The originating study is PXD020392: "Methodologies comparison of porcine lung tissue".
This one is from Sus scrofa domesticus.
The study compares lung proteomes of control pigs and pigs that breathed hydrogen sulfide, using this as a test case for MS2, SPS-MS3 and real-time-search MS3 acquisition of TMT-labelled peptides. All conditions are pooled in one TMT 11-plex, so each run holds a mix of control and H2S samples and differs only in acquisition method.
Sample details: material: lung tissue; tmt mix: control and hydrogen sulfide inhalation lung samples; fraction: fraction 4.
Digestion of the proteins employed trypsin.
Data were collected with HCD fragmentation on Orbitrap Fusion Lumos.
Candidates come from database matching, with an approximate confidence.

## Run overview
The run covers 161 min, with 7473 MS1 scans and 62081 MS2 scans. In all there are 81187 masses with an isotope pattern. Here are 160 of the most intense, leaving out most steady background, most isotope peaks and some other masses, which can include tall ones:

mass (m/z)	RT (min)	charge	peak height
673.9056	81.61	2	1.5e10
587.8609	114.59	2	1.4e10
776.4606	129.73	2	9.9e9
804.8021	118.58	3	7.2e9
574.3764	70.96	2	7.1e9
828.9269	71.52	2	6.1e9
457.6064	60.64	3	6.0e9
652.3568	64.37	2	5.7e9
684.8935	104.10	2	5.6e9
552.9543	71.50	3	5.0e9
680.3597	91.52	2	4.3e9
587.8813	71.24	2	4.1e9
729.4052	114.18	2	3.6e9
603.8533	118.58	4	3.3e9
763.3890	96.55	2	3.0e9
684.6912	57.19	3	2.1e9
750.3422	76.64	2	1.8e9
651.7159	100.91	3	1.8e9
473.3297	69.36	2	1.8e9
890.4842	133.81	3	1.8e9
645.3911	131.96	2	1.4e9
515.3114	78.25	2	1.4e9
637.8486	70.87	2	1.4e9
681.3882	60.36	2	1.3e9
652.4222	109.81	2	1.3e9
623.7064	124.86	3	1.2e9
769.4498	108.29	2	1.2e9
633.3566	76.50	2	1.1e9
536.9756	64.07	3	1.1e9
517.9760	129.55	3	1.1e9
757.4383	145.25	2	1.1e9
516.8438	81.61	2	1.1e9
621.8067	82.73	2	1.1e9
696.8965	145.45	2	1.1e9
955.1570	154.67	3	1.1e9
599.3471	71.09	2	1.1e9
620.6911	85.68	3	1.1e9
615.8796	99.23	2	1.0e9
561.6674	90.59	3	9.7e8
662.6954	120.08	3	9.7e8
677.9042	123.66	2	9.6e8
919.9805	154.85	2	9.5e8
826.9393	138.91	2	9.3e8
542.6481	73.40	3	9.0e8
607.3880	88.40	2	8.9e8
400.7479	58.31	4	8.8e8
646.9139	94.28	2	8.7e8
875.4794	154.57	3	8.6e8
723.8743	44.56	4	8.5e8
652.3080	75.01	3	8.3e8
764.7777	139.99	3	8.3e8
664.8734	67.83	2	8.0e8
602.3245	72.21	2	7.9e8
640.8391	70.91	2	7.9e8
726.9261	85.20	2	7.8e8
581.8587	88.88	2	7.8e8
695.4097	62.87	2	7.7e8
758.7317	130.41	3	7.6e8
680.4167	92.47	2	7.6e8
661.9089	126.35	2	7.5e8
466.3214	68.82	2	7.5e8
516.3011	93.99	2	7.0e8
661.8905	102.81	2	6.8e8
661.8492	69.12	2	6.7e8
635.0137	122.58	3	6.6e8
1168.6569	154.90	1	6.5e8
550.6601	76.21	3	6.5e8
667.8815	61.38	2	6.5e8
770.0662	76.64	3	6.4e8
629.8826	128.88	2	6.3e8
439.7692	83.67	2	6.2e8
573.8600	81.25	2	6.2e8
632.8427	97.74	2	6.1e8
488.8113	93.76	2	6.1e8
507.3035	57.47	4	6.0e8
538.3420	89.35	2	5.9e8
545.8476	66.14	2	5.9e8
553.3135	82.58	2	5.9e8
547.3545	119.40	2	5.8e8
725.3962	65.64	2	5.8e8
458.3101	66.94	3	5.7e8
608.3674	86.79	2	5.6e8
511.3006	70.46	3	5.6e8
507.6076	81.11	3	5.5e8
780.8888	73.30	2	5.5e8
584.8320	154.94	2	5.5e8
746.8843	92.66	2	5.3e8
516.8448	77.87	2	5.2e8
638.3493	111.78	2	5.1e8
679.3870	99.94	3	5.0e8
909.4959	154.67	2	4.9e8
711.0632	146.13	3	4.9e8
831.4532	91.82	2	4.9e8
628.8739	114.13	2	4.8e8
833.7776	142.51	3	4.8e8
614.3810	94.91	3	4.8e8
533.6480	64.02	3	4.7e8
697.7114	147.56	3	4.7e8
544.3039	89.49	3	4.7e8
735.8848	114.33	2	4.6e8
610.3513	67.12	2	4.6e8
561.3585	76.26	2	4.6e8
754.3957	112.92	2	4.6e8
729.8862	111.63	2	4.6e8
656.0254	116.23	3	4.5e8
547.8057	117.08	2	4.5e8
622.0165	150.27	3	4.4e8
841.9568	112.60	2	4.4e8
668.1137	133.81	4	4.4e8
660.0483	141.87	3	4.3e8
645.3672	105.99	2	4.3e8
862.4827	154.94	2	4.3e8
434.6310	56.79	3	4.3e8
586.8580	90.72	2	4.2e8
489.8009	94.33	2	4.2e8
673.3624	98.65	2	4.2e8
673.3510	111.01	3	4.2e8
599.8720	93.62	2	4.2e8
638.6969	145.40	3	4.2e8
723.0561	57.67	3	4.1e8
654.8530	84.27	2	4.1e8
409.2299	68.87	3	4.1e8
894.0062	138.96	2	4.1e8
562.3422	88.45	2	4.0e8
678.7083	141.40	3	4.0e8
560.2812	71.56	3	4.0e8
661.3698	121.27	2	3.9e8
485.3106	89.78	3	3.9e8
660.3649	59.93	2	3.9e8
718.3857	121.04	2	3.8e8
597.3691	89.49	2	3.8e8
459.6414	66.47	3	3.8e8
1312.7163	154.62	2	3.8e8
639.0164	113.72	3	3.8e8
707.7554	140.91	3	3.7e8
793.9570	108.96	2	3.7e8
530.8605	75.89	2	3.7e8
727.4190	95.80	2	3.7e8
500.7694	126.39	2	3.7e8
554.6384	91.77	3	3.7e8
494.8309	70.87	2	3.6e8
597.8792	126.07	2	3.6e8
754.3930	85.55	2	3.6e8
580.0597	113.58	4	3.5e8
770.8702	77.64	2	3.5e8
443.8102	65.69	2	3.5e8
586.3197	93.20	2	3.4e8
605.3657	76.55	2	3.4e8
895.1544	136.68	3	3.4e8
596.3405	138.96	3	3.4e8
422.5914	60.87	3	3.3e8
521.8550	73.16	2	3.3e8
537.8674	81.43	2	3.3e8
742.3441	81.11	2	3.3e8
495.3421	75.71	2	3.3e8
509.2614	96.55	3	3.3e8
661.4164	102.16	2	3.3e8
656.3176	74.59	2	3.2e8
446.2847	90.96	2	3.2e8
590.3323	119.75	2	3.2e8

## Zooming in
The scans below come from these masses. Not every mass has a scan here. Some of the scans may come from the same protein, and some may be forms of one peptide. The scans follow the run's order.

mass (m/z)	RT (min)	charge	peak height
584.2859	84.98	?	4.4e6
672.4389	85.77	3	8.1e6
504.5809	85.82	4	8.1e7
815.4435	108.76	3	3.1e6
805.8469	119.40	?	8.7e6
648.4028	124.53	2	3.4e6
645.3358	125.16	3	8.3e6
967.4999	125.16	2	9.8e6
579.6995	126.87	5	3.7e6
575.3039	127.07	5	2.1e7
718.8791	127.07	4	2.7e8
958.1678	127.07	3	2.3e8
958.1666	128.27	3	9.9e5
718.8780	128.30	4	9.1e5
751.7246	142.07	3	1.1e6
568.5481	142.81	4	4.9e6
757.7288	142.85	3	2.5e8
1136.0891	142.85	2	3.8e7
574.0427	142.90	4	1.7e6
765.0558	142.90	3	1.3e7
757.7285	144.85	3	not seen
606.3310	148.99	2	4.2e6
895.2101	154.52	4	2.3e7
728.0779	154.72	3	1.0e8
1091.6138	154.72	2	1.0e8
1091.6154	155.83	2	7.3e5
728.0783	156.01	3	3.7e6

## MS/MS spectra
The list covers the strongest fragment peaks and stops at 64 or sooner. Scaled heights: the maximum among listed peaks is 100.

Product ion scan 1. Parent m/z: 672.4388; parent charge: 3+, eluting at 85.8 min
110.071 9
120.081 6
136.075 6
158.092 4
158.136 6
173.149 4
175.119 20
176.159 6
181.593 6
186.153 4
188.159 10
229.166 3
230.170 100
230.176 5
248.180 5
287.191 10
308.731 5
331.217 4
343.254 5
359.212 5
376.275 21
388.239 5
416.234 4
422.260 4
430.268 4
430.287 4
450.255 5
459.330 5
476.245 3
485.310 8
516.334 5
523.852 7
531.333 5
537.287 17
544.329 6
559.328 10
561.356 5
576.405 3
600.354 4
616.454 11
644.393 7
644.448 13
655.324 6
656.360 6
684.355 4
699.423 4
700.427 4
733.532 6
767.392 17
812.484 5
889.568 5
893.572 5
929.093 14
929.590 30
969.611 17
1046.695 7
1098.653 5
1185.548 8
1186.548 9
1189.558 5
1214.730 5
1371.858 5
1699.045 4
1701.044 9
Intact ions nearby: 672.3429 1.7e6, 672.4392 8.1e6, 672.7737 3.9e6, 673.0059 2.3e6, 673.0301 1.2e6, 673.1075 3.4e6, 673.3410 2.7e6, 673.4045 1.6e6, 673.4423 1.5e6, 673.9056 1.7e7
Potential peptides:
* [TMT6plex]-GK[TMT6plex]PLDEALK[TMT6plex]K[TMT6plex] [99%]
From: Annexin A1 (ANXA1, P19619)
Fragment assignments:
376.275	y1
733.532	y2
459.330	y4^2
1046.695	y5
523.852	y5^2
1371.858	y8
287.191	b1
644.448	b2
969.611	b5
485.310	b5^2
1098.653	b6
616.454	a2
230.170	whole tag

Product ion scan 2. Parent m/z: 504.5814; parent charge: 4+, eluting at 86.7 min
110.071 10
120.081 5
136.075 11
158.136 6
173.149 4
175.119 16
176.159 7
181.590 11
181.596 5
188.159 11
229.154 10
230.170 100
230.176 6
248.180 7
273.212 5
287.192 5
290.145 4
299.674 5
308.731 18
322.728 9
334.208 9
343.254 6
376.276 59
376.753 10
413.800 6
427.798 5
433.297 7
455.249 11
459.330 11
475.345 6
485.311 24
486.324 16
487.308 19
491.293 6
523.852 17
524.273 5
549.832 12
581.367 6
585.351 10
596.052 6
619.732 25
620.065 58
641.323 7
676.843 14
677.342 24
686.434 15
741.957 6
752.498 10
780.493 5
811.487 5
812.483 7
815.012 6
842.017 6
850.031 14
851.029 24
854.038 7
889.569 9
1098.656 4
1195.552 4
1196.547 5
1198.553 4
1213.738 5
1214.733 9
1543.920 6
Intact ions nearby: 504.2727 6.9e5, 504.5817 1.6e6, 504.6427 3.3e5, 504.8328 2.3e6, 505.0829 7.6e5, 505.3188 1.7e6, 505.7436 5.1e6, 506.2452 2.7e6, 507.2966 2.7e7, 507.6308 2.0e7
Same neutral mass as scan 1, at another charge. The peaks in common include scan 1's b1, b5^2, b6, y1, y4^2 and y5^2.
Potential peptides:
* [TMT6plex]-GK[TMT6plex]PLDEALK[TMT6plex]K[TMT6plex] [99%]
From: Annexin A1 (ANXA1, P19619)
Fragment assignments:
376.276	y1
459.330	y4^2
523.852	y5^2
581.367	y6^2
686.434	y8^2
287.192	b1
322.728	b2^2
427.798	b4^2
485.311	b5^2
1098.656	b6
549.832	b6^2
585.351	b7^2
230.170	whole tag

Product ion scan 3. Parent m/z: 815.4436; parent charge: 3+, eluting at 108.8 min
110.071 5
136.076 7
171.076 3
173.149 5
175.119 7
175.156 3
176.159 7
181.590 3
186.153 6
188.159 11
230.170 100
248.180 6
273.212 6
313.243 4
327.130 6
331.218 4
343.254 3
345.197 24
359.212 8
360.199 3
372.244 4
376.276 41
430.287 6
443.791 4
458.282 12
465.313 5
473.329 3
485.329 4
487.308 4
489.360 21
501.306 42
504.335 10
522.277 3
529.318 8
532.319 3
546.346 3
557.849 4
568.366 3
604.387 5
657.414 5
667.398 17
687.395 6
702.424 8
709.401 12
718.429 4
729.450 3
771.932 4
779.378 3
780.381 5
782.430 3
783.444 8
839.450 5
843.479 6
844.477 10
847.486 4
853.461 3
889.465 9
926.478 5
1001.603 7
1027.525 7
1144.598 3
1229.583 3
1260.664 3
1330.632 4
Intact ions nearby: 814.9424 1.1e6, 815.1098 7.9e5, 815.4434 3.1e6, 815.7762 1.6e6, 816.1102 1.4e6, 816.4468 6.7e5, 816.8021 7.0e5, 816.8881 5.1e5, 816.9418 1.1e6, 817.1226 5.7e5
Potential peptides:
* [TMT6plex]-DLAK[TMT6plex]DITSDTSGDYQK[TMT6plex] [99%]
From: Annexin A1 (ANXA1, P19619)
Fragment assignments:
376.276	y1
504.335	y2
667.398	y3
782.430	y4
839.450	y5
926.478	y6
1027.525	y7
1229.583	y9
1330.632	y10
345.197	b1
458.282	b2
529.318	b3
443.791	b4^2
1001.603	b5
501.306	b5^2
557.849	b6^2
709.401	b9^2
889.465	b13^2
487.308	y2-17
430.287	a2
657.414	internal LAK[TMT6plex]D
136.076	immonium Y
230.170	whole tag

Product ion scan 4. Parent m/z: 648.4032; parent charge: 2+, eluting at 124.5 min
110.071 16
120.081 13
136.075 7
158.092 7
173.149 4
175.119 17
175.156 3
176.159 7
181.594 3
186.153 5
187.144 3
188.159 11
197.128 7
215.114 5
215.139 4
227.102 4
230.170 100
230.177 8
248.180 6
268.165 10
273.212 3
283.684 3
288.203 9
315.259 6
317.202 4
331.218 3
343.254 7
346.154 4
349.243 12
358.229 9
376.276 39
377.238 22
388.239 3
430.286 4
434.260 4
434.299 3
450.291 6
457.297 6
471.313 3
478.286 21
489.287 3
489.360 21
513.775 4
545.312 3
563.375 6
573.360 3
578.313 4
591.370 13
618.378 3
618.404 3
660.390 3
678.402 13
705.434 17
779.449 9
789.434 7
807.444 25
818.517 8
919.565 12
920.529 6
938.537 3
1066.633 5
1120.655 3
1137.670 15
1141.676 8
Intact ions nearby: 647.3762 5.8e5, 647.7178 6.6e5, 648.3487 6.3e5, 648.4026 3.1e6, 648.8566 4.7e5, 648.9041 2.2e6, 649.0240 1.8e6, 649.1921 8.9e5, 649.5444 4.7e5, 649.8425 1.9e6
Potential peptides:
* [TMT6plex]-FTLSEIK[TMT6plex] [99%]
From: Cyclin-dependent kinase 9 (CDK9, A0A0B8RZP0)
Fragment assignments:
376.276	y1
489.360	y2
618.404	y3
705.434	y4
818.517	y5
919.565	y6
377.238	b1
478.286	b2
591.370	b3
678.402	b4
807.444	b5
920.529	b6
573.360	b3-18
660.390	b4-18
789.434	b5-18
349.243	a1
450.291	a2
563.375	a3
779.449	a5
187.144	internal TL-28
197.128	internal TL-18
215.139	internal TL
120.081	immonium F
230.170	whole tag

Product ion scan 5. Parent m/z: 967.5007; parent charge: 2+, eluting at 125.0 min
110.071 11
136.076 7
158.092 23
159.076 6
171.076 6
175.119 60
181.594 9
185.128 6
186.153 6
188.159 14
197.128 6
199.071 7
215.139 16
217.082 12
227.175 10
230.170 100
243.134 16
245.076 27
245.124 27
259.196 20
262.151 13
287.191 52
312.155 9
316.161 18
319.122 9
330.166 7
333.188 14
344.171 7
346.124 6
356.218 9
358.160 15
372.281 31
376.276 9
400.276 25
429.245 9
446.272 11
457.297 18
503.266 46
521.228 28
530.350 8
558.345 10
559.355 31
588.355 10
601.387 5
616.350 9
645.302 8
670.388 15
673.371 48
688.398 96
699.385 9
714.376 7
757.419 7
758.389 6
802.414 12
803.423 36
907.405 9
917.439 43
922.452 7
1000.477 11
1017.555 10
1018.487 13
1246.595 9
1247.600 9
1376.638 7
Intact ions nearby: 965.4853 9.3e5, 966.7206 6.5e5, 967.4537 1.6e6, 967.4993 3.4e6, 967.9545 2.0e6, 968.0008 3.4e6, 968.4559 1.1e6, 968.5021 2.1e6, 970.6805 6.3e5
Potential peptides:
* [TMT6plex]-GLGTDEDTLN[Deamidated]EILASR [99%]
From: Annexin A1 (ANXA1, P19619)
Fragment assignments:
175.119	y1
262.151	y2
333.188	y3
446.272	y4
559.355	y5
688.398	y6
803.423	y7
1017.555	y9
287.191	b1
400.276	b2
457.297	b3
558.345	b4
673.371	b5
802.414	b6
917.439	b7
1018.487	b8
1246.595	b10
158.092	y1-17
245.124	y2-17
316.161	y3-17
429.245	y4-17
670.388	y6-18
1000.477	b8-18
259.196	a1
372.281	a2
530.350	a4
159.076	internal GT
185.128	internal LA
197.128	internal TL-18
199.071	internal TD-18
215.139	internal TL
217.082	internal TD
227.175	internal IL
243.134	internal EI
245.076	internal DE
312.155	internal DTL-18
330.166	internal DTL
346.124	internal TDE
356.218	internal EIL
358.160	internal LN[Deamidated]E
230.170	whole tag
1247.600	b10 M+1

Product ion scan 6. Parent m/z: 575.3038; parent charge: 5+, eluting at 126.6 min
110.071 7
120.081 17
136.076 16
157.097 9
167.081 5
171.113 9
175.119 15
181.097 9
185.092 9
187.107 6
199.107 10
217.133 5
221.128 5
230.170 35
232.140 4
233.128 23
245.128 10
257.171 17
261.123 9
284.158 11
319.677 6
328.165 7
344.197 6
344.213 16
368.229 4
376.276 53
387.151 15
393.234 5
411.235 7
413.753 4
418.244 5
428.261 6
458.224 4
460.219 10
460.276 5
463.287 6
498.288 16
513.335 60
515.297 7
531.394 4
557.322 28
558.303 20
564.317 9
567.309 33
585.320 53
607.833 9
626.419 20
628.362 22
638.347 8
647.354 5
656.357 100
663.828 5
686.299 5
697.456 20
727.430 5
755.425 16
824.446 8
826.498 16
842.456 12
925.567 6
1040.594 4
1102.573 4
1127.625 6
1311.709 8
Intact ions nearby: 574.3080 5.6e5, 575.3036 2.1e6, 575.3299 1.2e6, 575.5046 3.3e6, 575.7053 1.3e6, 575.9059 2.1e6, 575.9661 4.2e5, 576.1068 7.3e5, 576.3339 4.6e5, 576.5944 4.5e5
Potential peptides:
* [TMT6plex]-GGPGSAVSPYPTFNPSSDVEALHK[TMT6plex] [99%]
From: a variant or close relative of Annexin A1 (ANXA1, P19619)
Fragment assignments:
376.276	y1
513.335	y2
257.171	y2^2
626.419	y3
697.456	y4
826.498	y5
413.753	y5^2
925.567	y6
463.287	y6^2
1040.594	y7
1127.625	y8
564.317	y8^2
607.833	y9^2
1311.709	y10
344.213	b2
498.288	b4
585.320	b5
656.357	b6
755.425	b7
842.456	b8
1102.573	b10
647.354	y10-18^2
567.309	b5-18
638.347	b6-18
824.446	b8-18
557.322	a5
628.362	a6
727.430	a7
157.097	internal SP-28
167.081	internal SP-18
171.113	internal AV
181.097	internal PT-18
185.092	internal SP
187.107	internal VS
199.107	internal PT
233.128	internal PY-28
261.123	internal PY
284.158	internal VSP
387.151	internal PSSD
460.219	internal PTFN
110.071	immonium H
120.081	immonium F
136.076	immonium Y
230.170	whole tag

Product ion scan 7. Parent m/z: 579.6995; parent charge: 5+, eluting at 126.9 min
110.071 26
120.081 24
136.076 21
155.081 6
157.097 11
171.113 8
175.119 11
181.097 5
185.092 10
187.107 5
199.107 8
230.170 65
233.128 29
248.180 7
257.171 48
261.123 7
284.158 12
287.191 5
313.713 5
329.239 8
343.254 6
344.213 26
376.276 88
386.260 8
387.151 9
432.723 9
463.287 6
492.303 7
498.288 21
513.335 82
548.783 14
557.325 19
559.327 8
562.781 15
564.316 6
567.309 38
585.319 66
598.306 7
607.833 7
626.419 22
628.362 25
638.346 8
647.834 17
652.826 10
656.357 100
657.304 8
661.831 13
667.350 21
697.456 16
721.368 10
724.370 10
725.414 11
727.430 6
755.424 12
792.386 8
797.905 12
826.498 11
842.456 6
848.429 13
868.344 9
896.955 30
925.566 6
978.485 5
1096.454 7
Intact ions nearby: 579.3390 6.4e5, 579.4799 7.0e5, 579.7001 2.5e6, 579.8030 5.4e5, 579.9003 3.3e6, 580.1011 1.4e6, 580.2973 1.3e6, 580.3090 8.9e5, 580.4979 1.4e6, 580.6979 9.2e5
Potential peptides: unknown

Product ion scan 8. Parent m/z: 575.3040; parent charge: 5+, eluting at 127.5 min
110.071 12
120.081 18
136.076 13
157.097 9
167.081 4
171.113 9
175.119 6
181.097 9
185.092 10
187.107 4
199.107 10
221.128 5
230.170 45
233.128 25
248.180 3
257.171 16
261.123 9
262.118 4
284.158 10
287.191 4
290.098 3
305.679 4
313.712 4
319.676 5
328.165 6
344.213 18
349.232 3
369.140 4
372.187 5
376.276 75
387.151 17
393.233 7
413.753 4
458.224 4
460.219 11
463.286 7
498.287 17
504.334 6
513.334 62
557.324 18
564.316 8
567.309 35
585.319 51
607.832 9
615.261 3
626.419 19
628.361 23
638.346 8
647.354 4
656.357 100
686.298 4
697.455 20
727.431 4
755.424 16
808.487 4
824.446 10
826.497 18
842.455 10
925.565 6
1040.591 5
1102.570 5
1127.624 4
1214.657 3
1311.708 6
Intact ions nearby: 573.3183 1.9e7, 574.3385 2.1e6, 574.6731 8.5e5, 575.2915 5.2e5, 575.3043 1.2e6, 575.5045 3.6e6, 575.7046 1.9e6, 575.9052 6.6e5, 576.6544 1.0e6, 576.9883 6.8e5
Same precursor as scan 6. The peaks in common include scan 6's y5^2, y6, y6^2, y7, y8, y8^2, y9^2 and y10.
Potential peptides:
* [TMT6plex]-GGPGSAVSPYPTFNPSSDVEALHK[TMT6plex] [99%]
From: a variant or close relative of Annexin A1 (ANXA1, P19619)
Fragment assignments:
376.276	y1
513.334	y2
257.171	y2^2
626.419	y3
313.712	y3^2
697.455	y4
349.232	y4^2
826.497	y5
413.753	y5^2
925.565	y6
463.286	y6^2
1040.591	y7
1127.624	y8
564.316	y8^2
1214.657	y9
607.832	y9^2
1311.708	y10
287.191	b1
344.213	b2
498.287	b4
585.319	b5
656.357	b6
755.424	b7
842.455	b8
1102.570	b10
808.487	y5-18
647.354	y10-18^2
567.309	b5-18
638.346	b6-18
824.446	b8-18
557.324	a5
628.361	a6
727.431	a7
157.097	internal SP-28
167.081	internal SP-18
171.113	internal AV
181.097	internal PT-18
185.092	internal SP
187.107	internal VS
199.107	internal PT
233.128	internal PY-28
261.123	internal PY
262.118	internal FN
284.158	internal VSP
290.098	internal SSD
387.151	internal PSSD
460.219	internal PTFN
615.261	internal PSSDVE
110.071	immonium H
120.081	immonium F
136.076	immonium Y
230.170	whole tag

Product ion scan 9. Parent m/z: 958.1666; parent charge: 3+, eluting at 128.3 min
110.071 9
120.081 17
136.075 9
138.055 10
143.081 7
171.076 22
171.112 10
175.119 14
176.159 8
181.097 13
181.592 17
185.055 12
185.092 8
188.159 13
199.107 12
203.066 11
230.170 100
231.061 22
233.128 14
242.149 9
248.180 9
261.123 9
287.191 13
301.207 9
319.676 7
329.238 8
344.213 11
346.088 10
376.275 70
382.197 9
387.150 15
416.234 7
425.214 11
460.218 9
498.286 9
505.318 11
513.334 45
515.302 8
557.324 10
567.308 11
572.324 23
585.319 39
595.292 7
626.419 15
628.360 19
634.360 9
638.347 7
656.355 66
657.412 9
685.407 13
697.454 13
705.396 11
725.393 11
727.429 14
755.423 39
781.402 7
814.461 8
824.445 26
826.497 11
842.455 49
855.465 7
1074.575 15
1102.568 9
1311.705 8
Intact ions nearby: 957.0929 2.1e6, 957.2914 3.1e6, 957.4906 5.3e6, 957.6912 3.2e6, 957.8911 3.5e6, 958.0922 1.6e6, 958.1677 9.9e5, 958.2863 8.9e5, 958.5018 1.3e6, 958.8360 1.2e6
The same neutral mass as scan 6, in a different charge state, but 2 min later. The peaks in common include scan 6's b8, b10, y1, y2, y3, y4, y5 and y10.
Potential peptides:
* [TMT6plex]-GGPGSAVSPYPTFNPSSDVEALHK[TMT6plex] [99%]
From: a variant or close relative of Annexin A1 (ANXA1, P19619)
Fragment assignments:
376.275	y1
513.334	y2
626.419	y3
697.454	y4
826.497	y5
1311.705	y10
287.191	b1
344.213	b2
498.286	b4
585.319	b5
656.355	b6
755.423	b7
842.455	b8
1102.568	b10
567.308	b5-18
638.347	b6-18
824.445	b8-18
557.324	a5
628.360	a6
727.429	a7
814.461	a8
1074.575	a10
171.112	internal AV
181.097	internal PT-18
185.055	internal SD-18
185.092	internal SP
199.107	internal PT
203.066	internal SD
233.128	internal PY-28
261.123	internal PY
387.150	internal PSSD
460.218	internal PTFN
110.071	immonium H
120.081	immonium F
136.075	immonium Y
230.170	whole tag

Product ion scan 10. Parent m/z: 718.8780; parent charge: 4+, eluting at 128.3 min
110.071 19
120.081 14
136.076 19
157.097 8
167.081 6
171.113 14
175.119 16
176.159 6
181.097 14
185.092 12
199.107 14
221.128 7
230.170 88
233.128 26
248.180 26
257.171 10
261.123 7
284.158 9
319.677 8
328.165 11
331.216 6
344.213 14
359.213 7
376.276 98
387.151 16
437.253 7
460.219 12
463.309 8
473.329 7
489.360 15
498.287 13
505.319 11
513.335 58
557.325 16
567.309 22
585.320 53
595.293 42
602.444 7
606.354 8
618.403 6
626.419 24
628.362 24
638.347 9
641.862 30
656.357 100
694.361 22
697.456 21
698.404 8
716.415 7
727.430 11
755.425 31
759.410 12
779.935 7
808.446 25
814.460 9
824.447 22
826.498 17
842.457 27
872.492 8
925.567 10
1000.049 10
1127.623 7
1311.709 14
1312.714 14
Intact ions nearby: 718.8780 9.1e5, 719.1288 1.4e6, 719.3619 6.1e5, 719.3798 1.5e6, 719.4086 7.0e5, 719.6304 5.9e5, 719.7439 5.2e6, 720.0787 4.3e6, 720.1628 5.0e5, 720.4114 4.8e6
Same neutral mass as scan 6, in a different charge state, but 2 min later. The peaks in common include that scan's y2, y2^2, y3, y4, y5, y6, y8 and y10.
Potential peptides:
* [TMT6plex]-GGPGSAVSPYPTFNPSSDVEALHK[TMT6plex] [99%]
From: a variant or close relative of Annexin A1 (ANXA1, P19619)
Fragment assignments:
376.276	y1
513.335	y2
257.171	y2^2
626.419	y3
697.456	y4
826.498	y5
925.567	y6
1127.623	y8
1311.709	y10
344.213	b2
498.287	b4
585.320	b5
656.357	b6
755.425	b7
842.457	b8
567.309	b5-18
638.347	b6-18
824.447	b8-18
557.325	a5
628.362	a6
727.430	a7
814.460	a8
157.097	internal SP-28
167.081	internal SP-18
171.113	internal AV
181.097	internal PT-18
185.092	internal SP
199.107	internal PT
233.128	internal PY-28
261.123	internal PY
284.158	internal VSP
387.151	internal PSSD
460.219	internal PTFN
110.071	immonium H
120.081	immonium F
136.076	immonium Y
230.170	whole tag
1312.714	y10 M+1

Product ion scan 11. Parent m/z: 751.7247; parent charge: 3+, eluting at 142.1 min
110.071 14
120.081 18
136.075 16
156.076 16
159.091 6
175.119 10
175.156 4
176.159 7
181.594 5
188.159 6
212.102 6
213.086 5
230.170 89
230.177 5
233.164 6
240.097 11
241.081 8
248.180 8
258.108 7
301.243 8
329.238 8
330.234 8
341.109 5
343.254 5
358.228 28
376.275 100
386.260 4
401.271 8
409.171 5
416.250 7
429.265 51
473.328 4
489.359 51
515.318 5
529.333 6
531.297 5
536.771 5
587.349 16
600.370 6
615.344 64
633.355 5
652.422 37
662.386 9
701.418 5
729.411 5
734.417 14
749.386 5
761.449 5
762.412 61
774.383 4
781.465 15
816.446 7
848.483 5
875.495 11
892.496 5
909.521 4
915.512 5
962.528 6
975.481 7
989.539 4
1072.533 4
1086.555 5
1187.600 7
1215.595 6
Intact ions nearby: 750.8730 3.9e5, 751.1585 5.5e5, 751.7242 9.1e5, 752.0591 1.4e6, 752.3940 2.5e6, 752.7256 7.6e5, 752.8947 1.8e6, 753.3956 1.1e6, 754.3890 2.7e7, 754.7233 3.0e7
Potential peptides:
* [TMT6plex]-QAWFID[Dehydrated]NEEQEYIK[TMT6plex] [80%]
* [TMT6plex]-QAWFIDNE[Dehydrated]EQEYIK[TMT6plex] [5%]
From: Annexin A1 (ANXA1, P19619)
Fragment assignments, assuming the first:
376.275	y1
489.359	y2
652.422	y3
781.465	y4
909.521	y5
358.228	b1
429.265	b2
615.344	b3
762.412	b4
875.495	b5
1086.555	b7
1215.595	b8
892.496	y5-17
330.234	a1
401.271	a2
587.349	a3
734.417	a4
1187.600	a8
240.097	internal EQ-18
258.108	internal EQ
341.109	internal D[Dehydrated]NE
120.081	immonium F
136.075	immonium Y
159.091	immonium W
230.170	whole tag

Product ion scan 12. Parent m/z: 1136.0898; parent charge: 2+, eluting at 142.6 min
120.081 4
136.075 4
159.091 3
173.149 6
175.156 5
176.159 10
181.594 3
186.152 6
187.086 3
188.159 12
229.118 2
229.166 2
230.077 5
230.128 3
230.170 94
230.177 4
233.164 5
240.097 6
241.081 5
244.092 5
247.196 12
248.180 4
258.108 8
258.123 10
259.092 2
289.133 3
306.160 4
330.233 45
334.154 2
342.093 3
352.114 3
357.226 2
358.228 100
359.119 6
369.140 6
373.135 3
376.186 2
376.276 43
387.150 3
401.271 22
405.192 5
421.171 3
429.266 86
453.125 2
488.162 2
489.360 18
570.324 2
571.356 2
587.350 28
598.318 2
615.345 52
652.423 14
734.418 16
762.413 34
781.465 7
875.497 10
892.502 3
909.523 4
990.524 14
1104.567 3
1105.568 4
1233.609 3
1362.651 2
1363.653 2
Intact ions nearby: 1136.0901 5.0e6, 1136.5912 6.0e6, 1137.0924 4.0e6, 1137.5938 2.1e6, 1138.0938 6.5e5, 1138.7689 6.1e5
Potential peptides:
* [TMT6plex]-QAWFIDNEEQEYIK[TMT6plex] [99%]
From: Annexin A1 (ANXA1, P19619)
Fragment assignments:
376.276	y1
489.360	y2
652.423	y3
781.465	y4
909.523	y5
358.228	b1
429.266	b2
615.345	b3
762.413	b4
875.497	b5
990.524	b6
1104.567	b7
1233.609	b8
1362.651	b9
892.502	y5-17
598.318	b3-17
330.233	a1
401.271	a2
587.350	a3
734.418	a4
229.118	internal ID
230.077	internal DN
230.128	internal AW-28
240.097	internal EQ-18
241.081	internal EE-18
244.092	internal NE
258.108	internal EQ
258.123	internal AW
259.092	internal EE
306.160	internal WF-28
334.154	internal WF
359.119	internal DNE
369.140	internal EEQ-18
373.135	internal NEE
376.186	internal FID
387.150	internal EEQ
405.192	internal AWF
421.171	internal QEY
488.162	internal DNEE
120.081	immonium F
136.075	immonium Y
159.091	immonium W
230.170	whole tag
1105.568	b7 M+1
1363.653	b9 M+1

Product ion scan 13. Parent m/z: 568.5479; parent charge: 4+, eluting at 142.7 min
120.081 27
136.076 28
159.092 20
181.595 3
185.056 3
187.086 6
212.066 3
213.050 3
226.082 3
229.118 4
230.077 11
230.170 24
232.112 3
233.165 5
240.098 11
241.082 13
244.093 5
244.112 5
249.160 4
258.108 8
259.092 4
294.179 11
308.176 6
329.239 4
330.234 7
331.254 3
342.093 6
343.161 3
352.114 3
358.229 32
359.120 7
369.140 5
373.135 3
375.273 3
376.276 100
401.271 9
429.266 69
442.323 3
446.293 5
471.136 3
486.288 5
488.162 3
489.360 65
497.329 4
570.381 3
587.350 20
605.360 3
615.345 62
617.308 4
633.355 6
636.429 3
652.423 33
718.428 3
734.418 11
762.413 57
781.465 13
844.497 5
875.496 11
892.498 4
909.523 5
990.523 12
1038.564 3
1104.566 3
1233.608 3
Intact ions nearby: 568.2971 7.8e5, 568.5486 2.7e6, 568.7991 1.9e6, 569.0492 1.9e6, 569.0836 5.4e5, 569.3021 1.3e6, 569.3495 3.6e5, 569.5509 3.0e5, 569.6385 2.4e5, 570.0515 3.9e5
Same neutral mass as scan 12, in a different charge state and at about the same time. The peaks in common include scan 12's b6, b7, b8, y1, y2, y3, y4 and y5.
Potential peptides:
* [TMT6plex]-QAWFIDNEEQEYIK[TMT6plex] [99%]
From: Annexin A1 (ANXA1, P19619)
Fragment assignments:
376.276	y1
489.360	y2
652.423	y3
781.465	y4
909.523	y5
1038.564	y6
358.229	b1
429.266	b2
615.345	b3
762.413	b4
875.496	b5
990.523	b6
1104.566	b7
1233.608	b8
892.498	y5-17
330.234	a1
401.271	a2
587.350	a3
734.418	a4
226.082	internal NE-18
229.118	internal ID
230.077	internal DN
240.098	internal EQ-18
241.082	internal EE-18
244.093	internal NE
258.108	internal EQ
259.092	internal EE
343.161	internal IDN
359.120	internal DNE
373.135	internal NEE
488.162	internal DNEE
120.081	immonium F
136.076	immonium Y
159.092	immonium W
230.170	whole tag

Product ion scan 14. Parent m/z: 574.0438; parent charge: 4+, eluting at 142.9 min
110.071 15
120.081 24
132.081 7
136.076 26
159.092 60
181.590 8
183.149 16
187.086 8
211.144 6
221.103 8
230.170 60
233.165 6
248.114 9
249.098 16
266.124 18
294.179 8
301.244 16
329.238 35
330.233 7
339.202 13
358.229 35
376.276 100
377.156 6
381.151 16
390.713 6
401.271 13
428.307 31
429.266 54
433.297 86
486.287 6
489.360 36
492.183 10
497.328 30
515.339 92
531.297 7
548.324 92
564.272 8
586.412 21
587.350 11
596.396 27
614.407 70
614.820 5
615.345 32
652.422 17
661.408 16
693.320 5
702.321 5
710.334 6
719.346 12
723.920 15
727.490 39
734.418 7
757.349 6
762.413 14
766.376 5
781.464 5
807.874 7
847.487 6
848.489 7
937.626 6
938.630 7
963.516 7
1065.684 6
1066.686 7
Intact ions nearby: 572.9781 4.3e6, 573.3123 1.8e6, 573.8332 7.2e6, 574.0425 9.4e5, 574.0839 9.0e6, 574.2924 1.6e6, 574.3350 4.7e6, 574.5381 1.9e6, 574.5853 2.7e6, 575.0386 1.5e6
Relative to scan 12, this peptide measures about 21.98 Da heavier. Recurring here: that scan's b1, b2, b3, b4, y1, y2, y3 and y4.
Potential peptides:
* [TMT6plex]-QAWFIDNEEQEYIK[TMT6plex] and a sodium ion in place of a proton (+21.982 Da), position not fixed by the fragments [90%]
From: Annexin A1 (ANXA1, P19619)
Fragment assignments:
376.276	y1
489.360	y2
652.422	y3
781.464	y4
766.376	y10^2
358.229	b1
429.266	b2
615.345	b3
762.413	b4
330.233	a1
401.271	a2
587.350	a3
734.418	a4
120.081	immonium F
136.076	immonium Y
159.092	immonium W
230.170	whole tag

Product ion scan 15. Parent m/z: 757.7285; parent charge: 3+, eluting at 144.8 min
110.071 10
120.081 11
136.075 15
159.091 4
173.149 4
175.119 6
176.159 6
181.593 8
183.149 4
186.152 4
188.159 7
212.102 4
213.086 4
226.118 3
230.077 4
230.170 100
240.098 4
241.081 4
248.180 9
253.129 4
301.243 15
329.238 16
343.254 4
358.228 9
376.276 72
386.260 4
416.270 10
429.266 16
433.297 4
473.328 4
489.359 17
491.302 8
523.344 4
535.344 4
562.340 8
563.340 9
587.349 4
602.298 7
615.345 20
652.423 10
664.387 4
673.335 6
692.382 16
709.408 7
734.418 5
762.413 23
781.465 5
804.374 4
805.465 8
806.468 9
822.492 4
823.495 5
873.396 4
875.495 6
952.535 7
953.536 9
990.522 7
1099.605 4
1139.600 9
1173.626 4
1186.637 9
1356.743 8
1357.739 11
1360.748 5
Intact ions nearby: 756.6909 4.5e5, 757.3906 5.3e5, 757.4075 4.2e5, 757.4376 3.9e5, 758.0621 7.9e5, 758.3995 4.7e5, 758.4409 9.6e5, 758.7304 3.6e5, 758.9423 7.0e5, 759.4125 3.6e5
Same neutral mass as scan 13, at another charge, but 2 min later. Shared peaks include scan 13's b3, b4, b5, b6, y1, y2, y3 and y4.
Potential peptides:
* [TMT6plex]-QAWFIDNEEQEYIK[TMT6plex] [99%]
From: Annexin A1 (ANXA1, P19619)
Fragment assignments:
376.276	y1
489.359	y2
652.423	y3
781.465	y4
358.228	b1
429.266	b2
615.345	b3
762.413	b4
875.495	b5
990.522	b6
587.349	a3
734.418	a4
120.081	immonium F
136.075	immonium Y
159.091	immonium W
230.170	whole tag
Likely co-fragmented peptide: [TMT6plex]-VSFELFADK[TMT6plex], 2+, precursor 757.44. Ions: b2 416.270, y2 491.302, y3 562.340, b3 563.340, b4 692.382, y4 709.408, b5 805.465, y5 822.492, b6 952.535

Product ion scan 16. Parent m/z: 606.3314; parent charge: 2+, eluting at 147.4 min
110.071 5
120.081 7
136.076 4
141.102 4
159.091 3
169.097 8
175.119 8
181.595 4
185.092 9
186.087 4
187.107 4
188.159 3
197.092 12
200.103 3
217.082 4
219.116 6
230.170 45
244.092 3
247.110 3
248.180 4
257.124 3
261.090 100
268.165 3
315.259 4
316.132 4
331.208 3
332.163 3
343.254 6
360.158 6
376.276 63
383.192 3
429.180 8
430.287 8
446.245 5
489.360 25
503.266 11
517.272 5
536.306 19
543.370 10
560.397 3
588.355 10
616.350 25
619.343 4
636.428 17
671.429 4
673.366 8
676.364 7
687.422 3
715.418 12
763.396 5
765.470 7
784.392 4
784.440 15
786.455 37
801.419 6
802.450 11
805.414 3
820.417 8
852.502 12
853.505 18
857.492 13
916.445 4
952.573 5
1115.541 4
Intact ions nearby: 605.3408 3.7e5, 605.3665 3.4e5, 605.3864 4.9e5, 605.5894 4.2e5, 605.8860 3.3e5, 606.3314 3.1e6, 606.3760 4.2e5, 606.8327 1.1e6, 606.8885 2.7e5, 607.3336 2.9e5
Potential peptides:
* [Acetyl]-AM[Oxidation]VSEFLK[TMT6plex] [99%]
From: Annexin A1 (ANXA1, P19619)
Fragment assignments:
376.276	y1
489.360	y2
636.428	y3
765.470	y4
852.502	y5
261.090	b2
360.158	b3
197.092	b2-64
383.192	b4-64
429.180	b4-18
332.163	a3
120.081	immonium F
230.170	whole tag

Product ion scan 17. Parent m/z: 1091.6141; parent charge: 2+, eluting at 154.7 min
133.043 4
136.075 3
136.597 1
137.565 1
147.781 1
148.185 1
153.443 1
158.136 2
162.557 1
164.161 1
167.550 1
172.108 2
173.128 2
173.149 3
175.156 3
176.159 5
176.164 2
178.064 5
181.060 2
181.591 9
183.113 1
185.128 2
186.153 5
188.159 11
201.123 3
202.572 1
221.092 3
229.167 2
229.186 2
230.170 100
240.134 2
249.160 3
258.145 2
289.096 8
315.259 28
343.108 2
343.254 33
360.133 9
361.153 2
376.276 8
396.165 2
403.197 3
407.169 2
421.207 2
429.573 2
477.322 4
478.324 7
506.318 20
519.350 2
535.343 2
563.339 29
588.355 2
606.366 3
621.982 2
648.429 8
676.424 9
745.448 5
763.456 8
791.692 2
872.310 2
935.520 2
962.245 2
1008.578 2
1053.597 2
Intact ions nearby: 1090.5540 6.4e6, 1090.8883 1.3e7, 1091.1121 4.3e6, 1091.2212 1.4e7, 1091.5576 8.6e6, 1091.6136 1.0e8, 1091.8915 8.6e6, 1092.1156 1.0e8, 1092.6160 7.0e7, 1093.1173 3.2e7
Potential peptides:
* [TMT6plex]-LYGISLC[Carbamidomethyl]QAILDETK[TMT6plex] [99%]
From: Annexin A1 (ANXA1, P19619)
Fragment assignments:
376.276	y1
477.322	y2
606.366	y3
343.254	b1
506.318	b2
563.339	b3
676.424	b4
763.456	b5
588.355	y3-18
745.448	b5-18
315.259	a1
478.324	a2
535.343	a3
648.429	a4
173.128	internal IS-28
183.113	internal IS-18
185.128	internal AI
201.123	internal IS
221.092	internal YG
240.134	internal GIS-18
258.145	internal GIS
289.096	internal C[Carbamidomethyl]Q
360.133	internal C[Carbamidomethyl]QA
361.153	internal SLC[Carbamidomethyl]
421.207	internal YGIS
133.043	immonium C(cam)
136.075	immonium Y
230.170	whole tag

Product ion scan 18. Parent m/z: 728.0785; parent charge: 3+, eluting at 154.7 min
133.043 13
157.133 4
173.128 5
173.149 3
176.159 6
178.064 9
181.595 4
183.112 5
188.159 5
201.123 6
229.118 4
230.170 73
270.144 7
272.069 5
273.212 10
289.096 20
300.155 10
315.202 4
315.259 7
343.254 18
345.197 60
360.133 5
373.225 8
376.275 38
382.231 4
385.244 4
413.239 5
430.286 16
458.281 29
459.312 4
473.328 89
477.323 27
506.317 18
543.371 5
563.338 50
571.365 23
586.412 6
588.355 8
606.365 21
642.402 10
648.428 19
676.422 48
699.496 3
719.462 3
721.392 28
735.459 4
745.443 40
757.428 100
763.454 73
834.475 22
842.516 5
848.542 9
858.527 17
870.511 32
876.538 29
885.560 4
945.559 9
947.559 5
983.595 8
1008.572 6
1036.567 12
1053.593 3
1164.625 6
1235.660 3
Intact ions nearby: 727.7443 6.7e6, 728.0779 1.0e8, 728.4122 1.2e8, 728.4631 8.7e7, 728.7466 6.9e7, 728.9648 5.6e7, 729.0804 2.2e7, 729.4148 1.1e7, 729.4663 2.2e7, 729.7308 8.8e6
Same neutral mass as scan 17, at another charge and at about the same time. Recurring here: that scan's b1, b2, b3, b4, b5, y1, y2 and y3.
Potential peptides:
* [TMT6plex]-LYGISLC[Carbamidomethyl]QAILDETK[TMT6plex] [99%]
From: Annexin A1 (ANXA1, P19619)
Fragment assignments:
376.275	y1
477.323	y2
606.365	y3
721.392	y4
834.475	y5
947.559	y6
343.254	b1
506.317	b2
563.338	b3
676.422	b4
763.454	b5
876.538	b6
1036.567	b7
1164.625	b8
1235.660	b9
459.312	y2-18
588.355	y3-18
745.443	b5-18
858.527	b6-18
315.259	a1
648.428	a4
735.459	a5
848.542	a6
1008.572	a7
173.128	internal IS-28
183.112	internal IS-18
201.123	internal IS
229.118	internal LD
289.096	internal C[Carbamidomethyl]Q
360.133	internal C[Carbamidomethyl]QA
413.239	internal AILD
133.043	immonium C(cam)
230.170	whole tag
Likely co-fragmented peptide: [TMT6plex]-DILADLIPK[TMT6plex], 2+, precursor 728.46. Ions: b2 458.281, y2 473.328, b3 571.365, y3 586.412, b4 642.402, y4 699.496, b5 757.428, b6 870.511, y6 885.560, b7 983.595

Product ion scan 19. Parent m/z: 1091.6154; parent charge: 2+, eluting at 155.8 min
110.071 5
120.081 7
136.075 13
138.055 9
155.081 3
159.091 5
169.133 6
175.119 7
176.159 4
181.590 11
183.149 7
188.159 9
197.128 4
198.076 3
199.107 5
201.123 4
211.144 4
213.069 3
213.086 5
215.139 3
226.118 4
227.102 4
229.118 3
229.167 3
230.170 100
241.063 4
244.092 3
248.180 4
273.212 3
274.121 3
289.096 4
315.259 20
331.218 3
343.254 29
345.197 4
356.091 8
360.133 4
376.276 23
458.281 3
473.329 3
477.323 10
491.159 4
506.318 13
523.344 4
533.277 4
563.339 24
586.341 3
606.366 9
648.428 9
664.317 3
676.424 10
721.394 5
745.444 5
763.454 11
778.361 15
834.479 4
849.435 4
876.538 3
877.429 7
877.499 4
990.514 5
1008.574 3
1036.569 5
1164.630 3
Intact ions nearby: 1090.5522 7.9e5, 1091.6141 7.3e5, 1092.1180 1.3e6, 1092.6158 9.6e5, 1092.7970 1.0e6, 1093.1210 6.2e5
The same neutral mass as scan 18, in a different charge state. Shared peaks include scan 18's b6, b7, b8, y1, y2, y3, y4 and y5.
Potential peptides:
* [TMT6plex]-LYGISLC[Carbamidomethyl]QAILDETK[TMT6plex] [99%]
From: Annexin A1 (ANXA1, P19619)
Fragment assignments:
376.276	y1
477.323	y2
606.366	y3
721.394	y4
834.479	y5
343.254	b1
506.318	b2
563.339	b3
676.424	b4
763.454	b5
876.538	b6
1036.569	b7
1164.630	b8
745.444	b5-18
315.259	a1
648.428	a4
1008.574	a7
360.133	internal C[Carbamidomethyl]QA
136.075	immonium Y
230.170	whole tag

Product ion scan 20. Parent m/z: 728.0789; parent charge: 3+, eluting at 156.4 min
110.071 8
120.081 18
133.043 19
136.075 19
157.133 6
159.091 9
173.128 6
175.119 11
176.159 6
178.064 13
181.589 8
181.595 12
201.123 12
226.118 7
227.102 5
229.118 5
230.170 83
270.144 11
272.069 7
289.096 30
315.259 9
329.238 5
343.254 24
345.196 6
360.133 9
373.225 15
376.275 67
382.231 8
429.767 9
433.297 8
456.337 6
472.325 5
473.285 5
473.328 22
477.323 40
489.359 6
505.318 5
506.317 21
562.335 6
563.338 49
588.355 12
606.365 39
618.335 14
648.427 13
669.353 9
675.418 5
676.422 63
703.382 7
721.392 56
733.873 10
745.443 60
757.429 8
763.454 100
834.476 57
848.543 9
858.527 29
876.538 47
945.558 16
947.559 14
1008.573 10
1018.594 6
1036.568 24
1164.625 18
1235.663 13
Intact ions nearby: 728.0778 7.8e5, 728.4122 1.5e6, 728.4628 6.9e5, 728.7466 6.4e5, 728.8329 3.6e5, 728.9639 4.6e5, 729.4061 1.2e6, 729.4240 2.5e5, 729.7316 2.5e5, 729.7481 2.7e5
The same precursor as scan 18, but 2 min later. Recurring here: scan 18's b8, b9, y1, y2, y3, y4, y5 and y6.
Potential peptides:
* [TMT6plex]-LYGISLC[Carbamidomethyl]QAILDETK[TMT6plex] [99%]
From: Annexin A1 (ANXA1, P19619)
Fragment assignments:
376.275	y1
477.323	y2
606.365	y3
721.392	y4
834.476	y5
947.559	y6
1018.594	y7
343.254	b1
506.317	b2
563.338	b3
676.422	b4
763.454	b5
876.538	b6
1036.568	b7
1164.625	b8
1235.663	b9
588.355	y3-18
703.382	y4-18
745.443	b5-18
858.527	b6-18
315.259	a1
648.427	a4
848.543	a6
1008.573	a7
173.128	internal IS-28
201.123	internal IS
229.118	internal LD
289.096	internal C[Carbamidomethyl]Q
360.133	internal C[Carbamidomethyl]QA
133.043	immonium C(cam)
136.075	immonium Y
230.170	whole tag

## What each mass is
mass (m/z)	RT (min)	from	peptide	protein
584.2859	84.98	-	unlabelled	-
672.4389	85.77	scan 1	[TMT6plex]-GK[TMT6plex]PLDEALK[TMT6plex]K[TMT6plex]	ANXA1
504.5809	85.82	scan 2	[TMT6plex]-GK[TMT6plex]PLDEALK[TMT6plex]K[TMT6plex]	ANXA1
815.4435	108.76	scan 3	[TMT6plex]-DLAK[TMT6plex]DITSDTSGDYQK[TMT6plex]	ANXA1
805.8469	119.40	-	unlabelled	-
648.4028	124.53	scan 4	[TMT6plex]-FTLSEIK[TMT6plex]	CDK9
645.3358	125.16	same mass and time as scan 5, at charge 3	[TMT6plex]-GLGTDEDTLN[Deamidated]EILASR	ANXA1
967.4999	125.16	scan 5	[TMT6plex]-GLGTDEDTLN[Deamidated]EILASR	ANXA1
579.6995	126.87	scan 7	unlabelled	-
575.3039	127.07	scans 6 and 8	[TMT6plex]-GGPGSAVSPYPTFNPSSDVEALHK[TMT6plex]	a variant or close relative of ANXA1
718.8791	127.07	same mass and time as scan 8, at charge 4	[TMT6plex]-GGPGSAVSPYPTFNPSSDVEALHK[TMT6plex]	a variant or close relative of ANXA1
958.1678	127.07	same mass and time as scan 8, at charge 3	[TMT6plex]-GGPGSAVSPYPTFNPSSDVEALHK[TMT6plex]	a variant or close relative of ANXA1
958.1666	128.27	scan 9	[TMT6plex]-GGPGSAVSPYPTFNPSSDVEALHK[TMT6plex]	a variant or close relative of ANXA1
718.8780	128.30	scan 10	[TMT6plex]-GGPGSAVSPYPTFNPSSDVEALHK[TMT6plex]	a variant or close relative of ANXA1
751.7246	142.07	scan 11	[TMT6plex]-QAWFID[Dehydrated]NEEQEYIK[TMT6plex] (site uncertain)	ANXA1
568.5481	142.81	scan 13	[TMT6plex]-QAWFIDNEEQEYIK[TMT6plex]	ANXA1
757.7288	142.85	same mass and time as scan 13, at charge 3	[TMT6plex]-QAWFIDNEEQEYIK[TMT6plex]	ANXA1
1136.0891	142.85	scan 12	[TMT6plex]-QAWFIDNEEQEYIK[TMT6plex]	ANXA1
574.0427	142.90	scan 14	[TMT6plex]-QAWFIDNEEQEYIK[TMT6plex] + a sodium ion in place of a proton (+21.982 Da) (site open)	ANXA1
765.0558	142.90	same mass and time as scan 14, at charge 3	[TMT6plex]-QAWFIDNEEQEYIK[TMT6plex] + a sodium ion in place of a proton (+21.982 Da) (site open)	ANXA1
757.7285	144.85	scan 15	[TMT6plex]-QAWFIDNEEQEYIK[TMT6plex]	ANXA1
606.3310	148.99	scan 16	[Acetyl]-AM[Oxidation]VSEFLK[TMT6plex]	ANXA1
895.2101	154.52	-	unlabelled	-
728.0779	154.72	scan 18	[TMT6plex]-LYGISLC[Carbamidomethyl]QAILDETK[TMT6plex]	ANXA1
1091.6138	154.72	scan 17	[TMT6plex]-LYGISLC[Carbamidomethyl]QAILDETK[TMT6plex]	ANXA1
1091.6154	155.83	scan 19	[TMT6plex]-LYGISLC[Carbamidomethyl]QAILDETK[TMT6plex]	ANXA1
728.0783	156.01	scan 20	[TMT6plex]-LYGISLC[Carbamidomethyl]QAILDETK[TMT6plex]	ANXA1

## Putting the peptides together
- Scans 1, 2, 3, 5, 6, 8, 9, 10, 11, 12, 13, 14, 15, 16, 17, 18, 19 and 20: 7 peptides of Annexin A1 (ANXA1, P19619) or of its close relatives.